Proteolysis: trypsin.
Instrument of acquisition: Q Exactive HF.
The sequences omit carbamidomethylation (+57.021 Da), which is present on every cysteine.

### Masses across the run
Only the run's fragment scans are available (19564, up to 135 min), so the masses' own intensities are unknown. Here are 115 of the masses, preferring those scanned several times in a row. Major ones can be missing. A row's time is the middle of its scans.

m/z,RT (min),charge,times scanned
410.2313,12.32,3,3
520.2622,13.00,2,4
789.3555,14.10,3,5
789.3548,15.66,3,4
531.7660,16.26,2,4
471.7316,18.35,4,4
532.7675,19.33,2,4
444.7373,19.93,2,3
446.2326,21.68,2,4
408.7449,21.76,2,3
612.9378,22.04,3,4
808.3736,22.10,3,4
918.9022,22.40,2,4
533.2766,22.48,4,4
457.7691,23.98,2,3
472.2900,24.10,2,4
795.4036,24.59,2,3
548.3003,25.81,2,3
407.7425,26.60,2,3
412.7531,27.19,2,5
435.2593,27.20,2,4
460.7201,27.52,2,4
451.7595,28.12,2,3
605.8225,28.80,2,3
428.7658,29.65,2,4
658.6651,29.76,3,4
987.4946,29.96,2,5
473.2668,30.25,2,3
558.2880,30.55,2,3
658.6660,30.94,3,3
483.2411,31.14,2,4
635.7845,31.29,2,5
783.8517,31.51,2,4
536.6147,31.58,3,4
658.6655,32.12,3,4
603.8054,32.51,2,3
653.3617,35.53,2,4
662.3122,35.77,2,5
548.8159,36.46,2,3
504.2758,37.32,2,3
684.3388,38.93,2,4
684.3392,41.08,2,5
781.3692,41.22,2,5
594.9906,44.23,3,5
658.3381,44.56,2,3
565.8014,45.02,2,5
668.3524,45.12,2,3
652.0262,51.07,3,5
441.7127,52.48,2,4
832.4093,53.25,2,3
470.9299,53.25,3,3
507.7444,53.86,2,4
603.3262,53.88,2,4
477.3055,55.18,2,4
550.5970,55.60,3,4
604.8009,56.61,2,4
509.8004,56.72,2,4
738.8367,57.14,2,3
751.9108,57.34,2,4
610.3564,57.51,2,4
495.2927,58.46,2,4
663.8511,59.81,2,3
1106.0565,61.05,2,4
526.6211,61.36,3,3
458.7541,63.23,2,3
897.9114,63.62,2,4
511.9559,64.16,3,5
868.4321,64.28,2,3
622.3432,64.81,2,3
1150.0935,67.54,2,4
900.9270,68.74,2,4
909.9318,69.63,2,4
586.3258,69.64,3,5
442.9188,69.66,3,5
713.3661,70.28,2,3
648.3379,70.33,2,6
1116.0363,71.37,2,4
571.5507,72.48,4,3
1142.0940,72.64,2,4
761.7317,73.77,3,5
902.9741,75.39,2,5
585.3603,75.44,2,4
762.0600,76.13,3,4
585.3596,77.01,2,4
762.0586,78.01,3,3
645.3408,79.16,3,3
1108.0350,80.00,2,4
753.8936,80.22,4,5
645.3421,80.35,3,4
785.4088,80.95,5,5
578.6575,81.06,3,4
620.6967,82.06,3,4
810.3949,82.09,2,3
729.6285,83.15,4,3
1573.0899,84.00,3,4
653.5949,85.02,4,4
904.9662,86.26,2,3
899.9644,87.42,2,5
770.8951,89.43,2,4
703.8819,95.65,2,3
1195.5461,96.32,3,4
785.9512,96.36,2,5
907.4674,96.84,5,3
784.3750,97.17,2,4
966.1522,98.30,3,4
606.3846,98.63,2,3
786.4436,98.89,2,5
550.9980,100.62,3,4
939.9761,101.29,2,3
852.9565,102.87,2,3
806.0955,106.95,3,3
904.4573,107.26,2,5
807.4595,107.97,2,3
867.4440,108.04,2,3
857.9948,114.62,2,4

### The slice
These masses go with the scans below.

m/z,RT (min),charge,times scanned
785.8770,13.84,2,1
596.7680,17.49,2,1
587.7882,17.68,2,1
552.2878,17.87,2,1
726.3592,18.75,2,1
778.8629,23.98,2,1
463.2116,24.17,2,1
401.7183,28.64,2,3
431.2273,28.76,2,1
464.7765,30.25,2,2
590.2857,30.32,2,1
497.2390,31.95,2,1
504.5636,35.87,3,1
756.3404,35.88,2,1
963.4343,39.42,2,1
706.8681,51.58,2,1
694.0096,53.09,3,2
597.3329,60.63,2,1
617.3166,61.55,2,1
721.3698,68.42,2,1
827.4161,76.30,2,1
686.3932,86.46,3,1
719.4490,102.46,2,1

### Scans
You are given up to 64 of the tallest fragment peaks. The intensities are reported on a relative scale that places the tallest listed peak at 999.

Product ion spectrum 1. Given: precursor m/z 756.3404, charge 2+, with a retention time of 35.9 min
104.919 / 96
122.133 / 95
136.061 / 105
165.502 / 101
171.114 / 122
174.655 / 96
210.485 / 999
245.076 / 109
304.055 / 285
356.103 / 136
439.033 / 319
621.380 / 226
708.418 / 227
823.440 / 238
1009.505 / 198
Fragment annotation:
* 356.103 = b3-H2O+
* 621.380 = y5+
* 708.418 = y6+
* 823.440 = y7+
* 1009.505 = y8+
Top hit: EEDEWDSPHIVR
Probability correct: 90%

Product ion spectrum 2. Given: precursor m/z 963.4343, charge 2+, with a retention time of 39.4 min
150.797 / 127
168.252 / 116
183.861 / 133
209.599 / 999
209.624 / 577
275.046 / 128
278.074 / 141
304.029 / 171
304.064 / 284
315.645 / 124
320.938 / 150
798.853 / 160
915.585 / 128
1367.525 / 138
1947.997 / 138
Fragment annotation:
* 1367.525 = b11+
Top hit: ADPWQECMDYAVTLAR
Probability correct: 60%

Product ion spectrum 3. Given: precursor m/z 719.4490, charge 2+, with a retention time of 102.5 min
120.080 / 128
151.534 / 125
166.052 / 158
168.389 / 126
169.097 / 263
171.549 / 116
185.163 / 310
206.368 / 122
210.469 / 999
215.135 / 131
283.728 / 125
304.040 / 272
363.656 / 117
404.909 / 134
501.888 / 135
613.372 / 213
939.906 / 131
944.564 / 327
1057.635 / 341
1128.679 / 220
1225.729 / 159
Fragment annotation:
* 185.163 = a2+
* 613.372 = y11++
* 944.564 = y8+
* 1057.635 = y9+
* 1128.679 = y10+
* 1225.729 = y11+
Top hit: IVPALSLELLLEK
Probability correct: 90%

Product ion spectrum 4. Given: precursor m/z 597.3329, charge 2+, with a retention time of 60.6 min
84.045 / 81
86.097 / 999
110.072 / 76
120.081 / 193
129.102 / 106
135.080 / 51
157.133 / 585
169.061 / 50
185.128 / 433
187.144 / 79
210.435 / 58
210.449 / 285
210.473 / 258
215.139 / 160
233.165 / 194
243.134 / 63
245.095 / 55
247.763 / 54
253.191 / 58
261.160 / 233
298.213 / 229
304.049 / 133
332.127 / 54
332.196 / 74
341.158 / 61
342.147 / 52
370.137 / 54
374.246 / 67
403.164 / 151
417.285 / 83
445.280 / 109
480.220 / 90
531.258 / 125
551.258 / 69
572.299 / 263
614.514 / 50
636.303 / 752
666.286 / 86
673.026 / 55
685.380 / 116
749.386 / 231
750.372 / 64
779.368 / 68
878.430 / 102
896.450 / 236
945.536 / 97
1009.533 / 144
Fragment annotation:
* 86.097 = imm L/I
* 120.081 = imm F
* 157.133 = a2+
* 185.128 = b2+
* 233.165 = LF-CO internal
* 245.095 = PM[Oxidation] internal
* 261.160 = LF internal
* 298.213 = b3+
* 332.127 = PM[Oxidation]S internal
* 374.246 = ILF internal
* 403.164 = PM[Oxidation]SA internal
* 417.285 = a4+
* 445.280 = b4+
* 531.258 = PM[Oxidation]SAK internal
* 572.299 = y6-CH4SO+
* 636.303 = y6+
* 749.386 = y7+
* 896.450 = y8+
* 945.536 = y9-CH4SO+
* 1009.533 = y9+
Top hit: AILFLPM[Oxidation]SAKS
Probability correct: 90%

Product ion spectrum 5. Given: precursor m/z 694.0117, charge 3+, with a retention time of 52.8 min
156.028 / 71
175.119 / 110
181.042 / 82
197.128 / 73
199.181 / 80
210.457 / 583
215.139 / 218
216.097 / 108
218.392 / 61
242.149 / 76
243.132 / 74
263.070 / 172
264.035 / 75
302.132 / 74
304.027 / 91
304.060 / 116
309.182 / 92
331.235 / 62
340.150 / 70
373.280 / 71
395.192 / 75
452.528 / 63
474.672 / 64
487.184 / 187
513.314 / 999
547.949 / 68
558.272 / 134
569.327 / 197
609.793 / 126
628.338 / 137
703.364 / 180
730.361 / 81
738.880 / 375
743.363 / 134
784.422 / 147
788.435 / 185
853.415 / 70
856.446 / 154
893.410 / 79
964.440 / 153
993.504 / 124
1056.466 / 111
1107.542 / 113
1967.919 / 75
Fragment annotation:
* 175.119 = y1+
* 215.139 = a2+
* 242.149 = LQ internal
* 243.132 = b2+
* 263.070 = DM[Oxidation] internal
* 340.150 = b3-H2O+
* 487.184 = b4-H2O+
* 513.314 = y4+
* 609.793 = y10-NH3++
* 628.338 = y5+
* 703.364 = y12++
* 730.361 = y13-NH3++
* 738.880 = y13++
* 743.363 = y6+
* 853.415 = y15-NH3++
* 856.446 = y7+
* 993.504 = y8+
* 1107.542 = y9+
Top hit: ELDM[Oxidation]VAGLQNHIDDPQLR
Probability correct: 99%

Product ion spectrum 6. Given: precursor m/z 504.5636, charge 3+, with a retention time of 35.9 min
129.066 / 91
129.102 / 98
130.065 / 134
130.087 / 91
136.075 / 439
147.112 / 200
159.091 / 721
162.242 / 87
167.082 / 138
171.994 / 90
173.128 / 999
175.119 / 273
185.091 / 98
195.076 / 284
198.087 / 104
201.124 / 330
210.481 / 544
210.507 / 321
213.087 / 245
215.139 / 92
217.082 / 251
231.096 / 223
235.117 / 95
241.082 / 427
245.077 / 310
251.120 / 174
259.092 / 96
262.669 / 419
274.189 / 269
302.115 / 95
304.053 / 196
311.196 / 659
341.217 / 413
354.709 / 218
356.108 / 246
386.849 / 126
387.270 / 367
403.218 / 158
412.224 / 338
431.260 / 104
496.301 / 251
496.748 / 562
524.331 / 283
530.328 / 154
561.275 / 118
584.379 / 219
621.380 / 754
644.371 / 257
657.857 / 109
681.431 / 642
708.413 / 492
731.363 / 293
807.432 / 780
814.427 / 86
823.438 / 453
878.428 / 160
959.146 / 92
The same neutral mass as scan 1, in a different charge state and at about the same time. The peaks in common include scan 1's y5+, y6+ and y7+.
Fragment annotation:
* 159.091 = imm W
* 167.082 = SP-H2O internal
* 175.119 = y1+
* 185.091 = SP internal
* 217.082 = ED-CO internal
* 231.096 = a2+
* 235.117 = PH internal
* 241.082 = b2-H2O+
* 245.077 = ED internal
* 259.092 = b2+
* 262.669 = y4++
* 274.189 = y2+
* 302.115 = WD internal
* 311.196 = y5++
* 354.709 = y6++
* 356.108 = b3-H2O+
* 387.270 = y3+
* 403.218 = y7-H2O++
* 412.224 = y7++
* 496.748 = y8-NH3++
* 524.331 = y4+
* 561.275 = y9-NH3++
* 621.380 = y5+
* 708.413 = y6+
* 823.438 = y7+
Top hit: EEDEWDSPHIVR
Probability correct: 99%

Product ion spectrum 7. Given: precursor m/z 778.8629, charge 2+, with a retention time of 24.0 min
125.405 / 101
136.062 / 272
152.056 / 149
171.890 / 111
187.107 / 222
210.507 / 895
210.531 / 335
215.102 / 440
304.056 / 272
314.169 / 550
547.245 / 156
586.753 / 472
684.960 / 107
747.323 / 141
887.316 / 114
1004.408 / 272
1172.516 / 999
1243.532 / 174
Fragment annotation:
* 187.107 = a2+
* 215.102 = b2+
* 314.169 = b3+
* 547.245 = y5+
* 586.753 = y12++
* 747.323 = y7+
* 1172.516 = y12+
Top hit: DVVAPAGAEAEGEEGR
Probability correct: 90%

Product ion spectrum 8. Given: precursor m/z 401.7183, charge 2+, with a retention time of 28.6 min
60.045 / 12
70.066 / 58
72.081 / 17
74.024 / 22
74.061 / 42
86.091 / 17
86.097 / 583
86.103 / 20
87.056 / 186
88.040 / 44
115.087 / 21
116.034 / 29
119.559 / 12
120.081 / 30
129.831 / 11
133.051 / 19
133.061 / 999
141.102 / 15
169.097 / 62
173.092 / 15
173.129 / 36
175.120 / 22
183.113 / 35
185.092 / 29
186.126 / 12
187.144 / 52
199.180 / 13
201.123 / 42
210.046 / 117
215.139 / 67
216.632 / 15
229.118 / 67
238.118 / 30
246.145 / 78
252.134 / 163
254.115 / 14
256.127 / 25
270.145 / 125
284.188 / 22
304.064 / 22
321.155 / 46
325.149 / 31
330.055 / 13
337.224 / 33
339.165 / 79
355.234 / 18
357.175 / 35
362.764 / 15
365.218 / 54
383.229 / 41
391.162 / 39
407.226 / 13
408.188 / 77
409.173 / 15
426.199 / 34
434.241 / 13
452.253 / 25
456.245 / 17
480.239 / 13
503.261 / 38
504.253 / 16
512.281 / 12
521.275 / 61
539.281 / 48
Fragment annotation: none made
Top hit: unassigned

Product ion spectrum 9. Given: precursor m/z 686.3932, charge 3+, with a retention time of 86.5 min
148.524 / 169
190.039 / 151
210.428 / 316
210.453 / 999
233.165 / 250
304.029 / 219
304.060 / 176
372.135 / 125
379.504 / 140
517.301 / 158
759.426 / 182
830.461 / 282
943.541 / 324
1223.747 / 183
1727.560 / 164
Fragment annotation:
* 233.165 = a2+
* 517.301 = y4+
* 759.426 = y6+
* 830.461 = y7+
* 943.541 = y8+
Top hit: FLEQQNKILLAELEQLK
Probability correct: 90%

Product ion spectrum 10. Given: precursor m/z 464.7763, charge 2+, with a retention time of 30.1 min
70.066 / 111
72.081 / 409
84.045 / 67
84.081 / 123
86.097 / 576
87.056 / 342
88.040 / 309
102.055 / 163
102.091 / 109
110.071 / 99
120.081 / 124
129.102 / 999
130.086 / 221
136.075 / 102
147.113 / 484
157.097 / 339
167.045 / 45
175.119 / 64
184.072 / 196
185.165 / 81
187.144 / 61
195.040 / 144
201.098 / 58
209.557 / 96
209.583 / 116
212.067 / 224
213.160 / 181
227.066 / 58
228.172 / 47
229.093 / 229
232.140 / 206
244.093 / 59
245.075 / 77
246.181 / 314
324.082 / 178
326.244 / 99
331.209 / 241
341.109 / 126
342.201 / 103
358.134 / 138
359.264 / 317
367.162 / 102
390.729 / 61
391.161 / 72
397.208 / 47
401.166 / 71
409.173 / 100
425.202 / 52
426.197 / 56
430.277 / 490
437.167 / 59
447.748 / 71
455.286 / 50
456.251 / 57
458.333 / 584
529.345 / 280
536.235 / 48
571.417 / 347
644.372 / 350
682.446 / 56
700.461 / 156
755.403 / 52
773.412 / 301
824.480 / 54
Fragment annotation:
* 72.081 = imm V
* 84.045 = imm E-H2O
* 84.081 = imm K-NH3
* 86.097 = imm L/I
* 87.056 = a1+
* 102.055 = imm E
* 129.102 = y1-H2O+
* 130.086 = y1-NH3+
* 147.113 = y1+
* 201.098 = a2+
* 212.067 = b2-NH3+
* 228.172 = y2-H2O+
* 229.093 = b2+
* 246.181 = y2+
* 326.244 = IVL internal
* 341.109 = b3-NH3+
* 342.201 = EIV internal
* 358.134 = b3+
* 359.264 = y3+
* 455.286 = EIVL internal
* 458.333 = y4+
* 571.417 = y5+
* 682.446 = y6-H2O+
* 700.461 = y6+
Top hit: NNEIVLVK
Probability correct: 99%
Likely co-fragmented peptide: GVEDVVVGR (2+), giving b2+ 157.097, y1+ 175.119, y2+ 232.140, y3+ 331.209, b4+ 401.166, y4+ 430.277, y5+ 529.345, y6+ 644.372, y7+ 773.412

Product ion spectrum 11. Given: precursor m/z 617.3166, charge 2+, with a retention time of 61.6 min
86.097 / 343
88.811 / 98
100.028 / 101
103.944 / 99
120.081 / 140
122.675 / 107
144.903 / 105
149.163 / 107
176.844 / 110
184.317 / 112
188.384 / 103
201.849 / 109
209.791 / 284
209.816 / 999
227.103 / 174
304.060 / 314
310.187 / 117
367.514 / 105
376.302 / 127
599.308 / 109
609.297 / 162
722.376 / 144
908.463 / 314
Fragment annotation:
* 86.097 = imm L/I
* 120.081 = imm F
* 609.297 = y5+
* 722.376 = y6+
* 908.463 = y7+
Top hit: VPEWLFNNSK
Probability correct: 90%

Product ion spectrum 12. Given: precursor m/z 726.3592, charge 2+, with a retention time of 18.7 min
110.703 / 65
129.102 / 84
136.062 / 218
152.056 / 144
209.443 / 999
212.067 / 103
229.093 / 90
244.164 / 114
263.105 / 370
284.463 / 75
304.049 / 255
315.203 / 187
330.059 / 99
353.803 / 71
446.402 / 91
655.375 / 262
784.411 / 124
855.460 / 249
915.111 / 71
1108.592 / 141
Fragment annotation:
* 129.102 = y1-H2O+
* 212.067 = b2-NH3+
* 229.093 = b2+
* 244.164 = y2+
* 315.203 = y3+
* 655.375 = y7+
* 784.411 = y8+
* 855.460 = y9+
* 1108.592 = y12+
Top hit: NNDGPVAEPAATAPK
Probability correct: 99%

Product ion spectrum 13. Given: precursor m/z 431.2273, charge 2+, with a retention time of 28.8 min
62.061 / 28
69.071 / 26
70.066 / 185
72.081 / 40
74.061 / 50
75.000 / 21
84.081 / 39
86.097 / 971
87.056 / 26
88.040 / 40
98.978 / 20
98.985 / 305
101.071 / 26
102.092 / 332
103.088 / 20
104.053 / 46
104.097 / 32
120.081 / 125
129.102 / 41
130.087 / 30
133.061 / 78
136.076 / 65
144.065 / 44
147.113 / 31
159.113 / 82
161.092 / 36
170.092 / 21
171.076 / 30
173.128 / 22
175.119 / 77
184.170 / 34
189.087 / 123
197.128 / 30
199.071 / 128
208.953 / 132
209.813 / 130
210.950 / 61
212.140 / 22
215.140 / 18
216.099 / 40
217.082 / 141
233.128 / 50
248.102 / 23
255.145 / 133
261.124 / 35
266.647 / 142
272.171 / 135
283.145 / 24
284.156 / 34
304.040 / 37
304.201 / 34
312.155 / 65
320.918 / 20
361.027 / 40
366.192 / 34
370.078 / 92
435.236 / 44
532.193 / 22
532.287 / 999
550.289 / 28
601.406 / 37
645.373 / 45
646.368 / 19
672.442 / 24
Fragment annotation:
* 70.066 = imm P
* 74.061 = imm T
* 86.097 = imm L/I
* 88.040 = a1+
* 136.076 = imm Y
* 175.119 = y1+
* 189.087 = a2+
* 197.128 = TI-H2O internal
* 199.071 = b2-H2O+
* 215.140 = TI internal
* 217.082 = b2+
* 233.128 = PY-CO internal
* 255.145 = y2-NH3+
* 261.124 = PY internal
* 266.647 = y4++
* 272.171 = y2+
* 312.155 = b3-H2O+
* 435.236 = y3+
* 532.287 = y4+
* 645.373 = y5+
Top hit: DTIPYPR
Probability correct: 95%

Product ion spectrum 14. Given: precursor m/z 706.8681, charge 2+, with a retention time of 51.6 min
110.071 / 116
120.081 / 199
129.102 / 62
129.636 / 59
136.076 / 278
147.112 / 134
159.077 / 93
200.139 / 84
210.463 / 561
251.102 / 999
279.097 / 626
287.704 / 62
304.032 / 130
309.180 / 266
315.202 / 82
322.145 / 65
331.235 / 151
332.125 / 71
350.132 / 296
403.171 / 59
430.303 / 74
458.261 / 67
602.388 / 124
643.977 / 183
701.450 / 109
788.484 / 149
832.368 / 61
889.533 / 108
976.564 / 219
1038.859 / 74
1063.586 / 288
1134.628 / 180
Fragment annotation:
* 129.102 = y1-H2O+
* 136.076 = imm Y
* 147.112 = y1+
* 159.077 = AS internal
* 200.139 = y2-H2O+
* 251.102 = a2+
* 279.097 = b2+
* 322.145 = a3+
* 331.235 = y3+
* 332.125 = b3-H2O+
* 350.132 = b3+
* 430.303 = y4+
* 602.388 = y6+
* 701.450 = y7+
* 788.484 = y8+
* 889.533 = y9+
* 976.564 = y10+
* 1063.586 = y11+
* 1134.628 = y12+
Top hit: DYASSTSVTAVLAK
Probability correct: 99%

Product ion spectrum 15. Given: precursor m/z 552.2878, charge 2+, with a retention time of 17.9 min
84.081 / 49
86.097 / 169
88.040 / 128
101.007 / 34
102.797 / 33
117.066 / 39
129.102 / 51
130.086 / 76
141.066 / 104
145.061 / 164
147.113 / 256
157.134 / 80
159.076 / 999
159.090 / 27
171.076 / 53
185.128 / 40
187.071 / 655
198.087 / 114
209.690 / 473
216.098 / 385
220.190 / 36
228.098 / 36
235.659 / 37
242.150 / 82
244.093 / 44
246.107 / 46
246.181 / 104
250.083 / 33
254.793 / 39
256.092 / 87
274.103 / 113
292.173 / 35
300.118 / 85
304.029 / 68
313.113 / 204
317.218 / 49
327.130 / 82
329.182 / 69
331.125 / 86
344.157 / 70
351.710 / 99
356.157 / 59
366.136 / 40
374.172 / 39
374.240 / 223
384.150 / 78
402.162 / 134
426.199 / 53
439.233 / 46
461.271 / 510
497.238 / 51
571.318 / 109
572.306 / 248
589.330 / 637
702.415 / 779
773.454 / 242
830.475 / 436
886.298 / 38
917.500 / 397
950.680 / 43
Fragment annotation:
* 84.081 = imm K-NH3
* 86.097 = imm L/I
* 88.040 = a1+
* 117.066 = SG-CO internal
* 129.102 = y1-H2O+
* 130.086 = y1-NH3+
* 145.061 = SG internal
* 147.113 = y1+
* 157.134 = AL-CO internal
* 159.076 = a2+
* 185.128 = AL internal
* 187.071 = b2+
* 198.087 = QS-H2O internal
* 216.098 = QS internal
* 242.150 = LQ internal
* 246.107 = a3+
* 246.181 = y2+
* 256.092 = b3-H2O+
* 274.103 = b3+
* 313.113 = b4-H2O+
* 317.218 = y3+
* 329.182 = LQS internal
* 331.125 = b4+
* 344.157 = QSGA internal
* 351.710 = y7++
* 374.240 = y4+
* 384.150 = b5-H2O+
* 402.162 = b5+
* 461.271 = y5+
* 497.238 = b6-H2O+
* 571.318 = y6-H2O+
* 572.306 = y6-NH3+
* 589.330 = y6+
* 702.415 = y7+
* 773.454 = y8+
* 830.475 = y9+
* 917.500 = y10+
Top hit: DASGALQSGAVK
Probability correct: 99%

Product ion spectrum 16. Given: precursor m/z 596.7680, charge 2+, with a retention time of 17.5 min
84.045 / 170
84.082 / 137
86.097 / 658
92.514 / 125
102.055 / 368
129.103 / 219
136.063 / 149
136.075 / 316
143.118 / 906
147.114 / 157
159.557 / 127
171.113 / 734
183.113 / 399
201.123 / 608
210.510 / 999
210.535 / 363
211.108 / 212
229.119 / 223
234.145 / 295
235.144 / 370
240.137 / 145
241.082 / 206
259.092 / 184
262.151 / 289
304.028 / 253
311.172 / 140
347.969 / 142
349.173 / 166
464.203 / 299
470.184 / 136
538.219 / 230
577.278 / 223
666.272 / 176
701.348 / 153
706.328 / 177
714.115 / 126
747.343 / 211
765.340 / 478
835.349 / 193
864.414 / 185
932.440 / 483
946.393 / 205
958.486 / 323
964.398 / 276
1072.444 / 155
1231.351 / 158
Fragment annotation:
* 84.045 = imm E-H2O
* 84.082 = imm K-NH3
* 86.097 = imm L/I
* 102.055 = a1+
* 129.103 = y1-H2O+
* 147.114 = y1+
* 201.123 = a2+
* 211.108 = b2-H2O+
* 229.119 = b2+
* 234.145 = y2+
* 349.173 = y3+
* 464.203 = y4+
* 706.328 = y6+
Top hit: EVEEELDDSK
Probability correct: 90%

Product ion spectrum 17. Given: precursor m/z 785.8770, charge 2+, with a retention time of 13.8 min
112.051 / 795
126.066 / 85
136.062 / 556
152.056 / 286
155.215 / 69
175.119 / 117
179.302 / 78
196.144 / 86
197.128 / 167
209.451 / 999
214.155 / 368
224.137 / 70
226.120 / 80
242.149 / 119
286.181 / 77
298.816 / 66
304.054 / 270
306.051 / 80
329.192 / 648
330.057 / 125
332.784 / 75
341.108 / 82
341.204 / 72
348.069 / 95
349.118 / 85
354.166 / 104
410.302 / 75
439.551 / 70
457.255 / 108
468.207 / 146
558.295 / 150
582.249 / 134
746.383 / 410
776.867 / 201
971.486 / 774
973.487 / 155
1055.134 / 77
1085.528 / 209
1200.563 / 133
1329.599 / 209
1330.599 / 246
Fragment annotation:
* 175.119 = y1+
* 214.155 = a2+
* 224.137 = b2-H2O+
* 226.120 = PQ internal
* 242.149 = b2+
* 329.192 = y3+
* 354.166 = b3-NH3+
* 457.255 = y4+
* 468.207 = b4-H2O+
* 558.295 = y5+
* 582.249 = b5-H2O+
* 746.383 = y7+
* 776.867 = parent-H2O++
* 971.486 = y9+
* 1085.528 = y10+
* 1200.563 = y11+
* 1329.599 = y12+
* 1330.599 = y12+ iso1
Top hit: QIEDNPQSTTQPGR
Probability correct: 99%

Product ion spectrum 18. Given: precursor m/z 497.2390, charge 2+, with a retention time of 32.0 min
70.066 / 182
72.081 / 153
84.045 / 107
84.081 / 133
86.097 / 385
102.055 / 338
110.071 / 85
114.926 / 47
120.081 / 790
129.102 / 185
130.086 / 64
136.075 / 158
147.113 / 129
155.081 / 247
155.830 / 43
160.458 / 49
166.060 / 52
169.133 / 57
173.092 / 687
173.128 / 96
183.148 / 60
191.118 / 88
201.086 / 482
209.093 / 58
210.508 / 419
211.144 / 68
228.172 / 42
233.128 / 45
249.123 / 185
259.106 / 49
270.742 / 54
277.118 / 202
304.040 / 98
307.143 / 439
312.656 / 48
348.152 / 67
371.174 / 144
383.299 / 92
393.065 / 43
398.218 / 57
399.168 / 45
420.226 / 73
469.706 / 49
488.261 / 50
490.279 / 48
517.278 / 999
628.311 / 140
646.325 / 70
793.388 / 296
Fragment annotation:
* 70.066 = imm P
* 84.045 = imm E-H2O
* 84.081 = imm K-NH3
* 86.097 = imm L/I
* 102.055 = imm E
* 120.081 = imm F
* 129.102 = y1-H2O+
* 130.086 = y1-NH3+
* 147.113 = y1+
* 173.092 = a2+
* 183.148 = PL-CO internal
* 201.086 = b2+
* 211.144 = PL internal
* 249.123 = EF-CO internal
* 259.106 = EF-H2O internal
* 277.118 = EF internal
* 307.143 = y2+
* 348.152 = b3+
* 371.174 = PLC internal
* 420.226 = y3+
* 517.278 = y4+
* 628.311 = y5-H2O+
* 646.325 = y5+
* 793.388 = y6+
Top hit: AEFEPLCK
Probability correct: 99%

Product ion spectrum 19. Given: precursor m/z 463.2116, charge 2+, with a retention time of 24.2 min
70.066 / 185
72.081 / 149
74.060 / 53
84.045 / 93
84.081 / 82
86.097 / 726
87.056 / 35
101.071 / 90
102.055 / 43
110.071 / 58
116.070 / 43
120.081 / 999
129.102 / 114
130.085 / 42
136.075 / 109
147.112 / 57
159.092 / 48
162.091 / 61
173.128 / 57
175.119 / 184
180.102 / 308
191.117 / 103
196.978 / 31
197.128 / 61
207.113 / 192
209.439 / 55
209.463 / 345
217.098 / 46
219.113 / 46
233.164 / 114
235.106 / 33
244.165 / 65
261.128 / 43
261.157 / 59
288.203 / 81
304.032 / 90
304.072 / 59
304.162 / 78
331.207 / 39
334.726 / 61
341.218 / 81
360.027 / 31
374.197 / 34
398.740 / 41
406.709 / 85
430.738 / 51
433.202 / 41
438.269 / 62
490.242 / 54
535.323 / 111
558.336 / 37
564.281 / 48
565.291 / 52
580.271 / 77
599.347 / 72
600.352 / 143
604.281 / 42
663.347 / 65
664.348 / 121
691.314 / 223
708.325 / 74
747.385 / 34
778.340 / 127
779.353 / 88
Fragment annotation:
* 84.045 = imm E-H2O
* 87.056 = imm N
* 102.055 = imm E
* 120.081 = imm F
* 159.092 = imm W
* 175.119 = y1+
* 207.113 = a2+
* 217.098 = b2-H2O+
* 235.106 = b2+
* 304.162 = y2+
* 490.242 = y3+
* 604.281 = y4+
* 691.314 = y5+
* 778.340 = y6+
Top hit: FSSNWER
Probability correct: 99%

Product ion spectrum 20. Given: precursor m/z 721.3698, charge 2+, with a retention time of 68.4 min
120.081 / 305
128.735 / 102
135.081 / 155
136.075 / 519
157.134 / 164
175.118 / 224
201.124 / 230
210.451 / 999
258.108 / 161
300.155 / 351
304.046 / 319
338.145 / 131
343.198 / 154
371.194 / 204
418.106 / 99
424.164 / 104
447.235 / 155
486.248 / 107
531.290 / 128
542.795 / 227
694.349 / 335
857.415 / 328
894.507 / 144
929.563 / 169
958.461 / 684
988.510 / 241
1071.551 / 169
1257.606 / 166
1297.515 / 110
Fragment annotation:
* 136.075 = imm Y
* 157.134 = a2+
* 175.118 = y1+
* 258.108 = ADA internal
* 300.155 = b3+
* 343.198 = a4+
* 371.194 = b4+
* 531.290 = y4+
* 694.349 = y5+
* 857.415 = y6+
* 958.461 = y7+
* 1071.551 = y8+
* 1257.606 = y10+
Top hit: LADALTYYIQDR
Probability correct: 99%

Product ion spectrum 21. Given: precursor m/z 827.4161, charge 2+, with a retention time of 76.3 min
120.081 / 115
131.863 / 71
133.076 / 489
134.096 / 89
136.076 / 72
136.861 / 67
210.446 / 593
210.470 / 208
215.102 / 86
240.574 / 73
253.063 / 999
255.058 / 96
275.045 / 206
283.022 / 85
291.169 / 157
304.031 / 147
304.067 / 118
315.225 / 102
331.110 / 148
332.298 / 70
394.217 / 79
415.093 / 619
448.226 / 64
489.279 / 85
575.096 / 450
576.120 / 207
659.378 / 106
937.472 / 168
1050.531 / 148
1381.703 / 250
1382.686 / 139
Fragment annotation:
* 120.081 = imm F
* 136.076 = imm Y
* 489.279 = y5+
* 659.378 = y7+
* 937.472 = y9+
* 1381.703 = y13+
Top hit: GSQPSFLYDAVLGGSR
Probability correct: 90%

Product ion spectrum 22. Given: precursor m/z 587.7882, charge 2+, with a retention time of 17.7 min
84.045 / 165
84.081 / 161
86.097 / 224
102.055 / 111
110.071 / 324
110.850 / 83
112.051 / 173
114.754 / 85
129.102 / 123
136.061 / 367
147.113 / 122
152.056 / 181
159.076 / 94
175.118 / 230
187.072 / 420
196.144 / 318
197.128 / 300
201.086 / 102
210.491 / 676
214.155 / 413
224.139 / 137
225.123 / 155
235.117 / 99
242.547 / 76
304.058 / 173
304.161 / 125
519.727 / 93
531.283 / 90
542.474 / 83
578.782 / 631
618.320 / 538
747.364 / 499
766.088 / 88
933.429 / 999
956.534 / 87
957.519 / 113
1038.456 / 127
Fragment annotation:
* 84.045 = imm E-H2O
* 86.097 = imm L/I
* 102.055 = imm E
* 159.076 = GE-CO internal
* 175.118 = y1+
* 187.072 = GE internal
* 214.155 = a2+
* 224.139 = b2-H2O+
* 225.123 = b2-NH3+
* 304.161 = y2+
* 531.283 = y4+
* 578.782 = parent-H2O++
* 618.320 = y5+
* 747.364 = y6+
* 933.429 = y8+
Top hit: QLGEESNIER
Probability correct: 99%

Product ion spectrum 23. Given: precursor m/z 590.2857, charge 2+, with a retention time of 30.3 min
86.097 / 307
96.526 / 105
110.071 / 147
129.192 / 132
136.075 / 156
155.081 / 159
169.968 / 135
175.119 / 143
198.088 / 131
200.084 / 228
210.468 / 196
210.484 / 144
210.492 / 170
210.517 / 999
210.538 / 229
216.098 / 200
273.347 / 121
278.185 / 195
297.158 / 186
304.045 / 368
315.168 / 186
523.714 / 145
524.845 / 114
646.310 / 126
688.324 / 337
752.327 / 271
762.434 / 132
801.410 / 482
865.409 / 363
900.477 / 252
Fragment annotation:
* 86.097 = imm L/I
* 175.119 = y1+
* 198.088 = b2-H2O+
* 216.098 = b2+
* 297.158 = b3-H2O+
* 315.168 = b3+
* 688.324 = y6-CH4SO+
* 752.327 = y6+
* 801.410 = y7-CH4SO+
* 865.409 = y7+
* 900.477 = y8-CH4SO+
Top hit: NTVISDDLM[Oxidation]R
Probability correct: 90%

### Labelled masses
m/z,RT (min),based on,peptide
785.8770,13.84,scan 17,QIEDNPQSTTQPGR
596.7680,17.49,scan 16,EVEEELDDSK
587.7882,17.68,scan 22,QLGEESNIER
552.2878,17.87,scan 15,DASGALQSGAVK
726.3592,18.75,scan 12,NNDGPVAEPAATAPK
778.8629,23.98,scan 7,DVVAPAGAEAEGEEGR
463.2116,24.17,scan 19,FSSNWER
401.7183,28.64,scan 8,unlabelled
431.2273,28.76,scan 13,DTIPYPR
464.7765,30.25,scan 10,NNEIVLVK
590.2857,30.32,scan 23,NTVISDDLM[Oxidation]R
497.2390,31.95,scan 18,AEFEPLCK
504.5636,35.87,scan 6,EEDEWDSPHIVR
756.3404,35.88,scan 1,EEDEWDSPHIVR
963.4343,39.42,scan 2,ADPWQECMDYAVTLAR (uncertain)
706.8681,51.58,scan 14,DYASSTSVTAVLAK
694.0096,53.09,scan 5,ELDM[Oxidation]VAGLQNHIDDPQLR
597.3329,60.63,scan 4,AILFLPM[Oxidation]SAKS
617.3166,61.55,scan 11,VPEWLFNNSK
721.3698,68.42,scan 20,LADALTYYIQDR
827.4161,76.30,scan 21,GSQPSFLYDAVLGGSR
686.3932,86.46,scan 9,FLEQQNKILLAELEQLK
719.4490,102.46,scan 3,IVPALSLELLLEK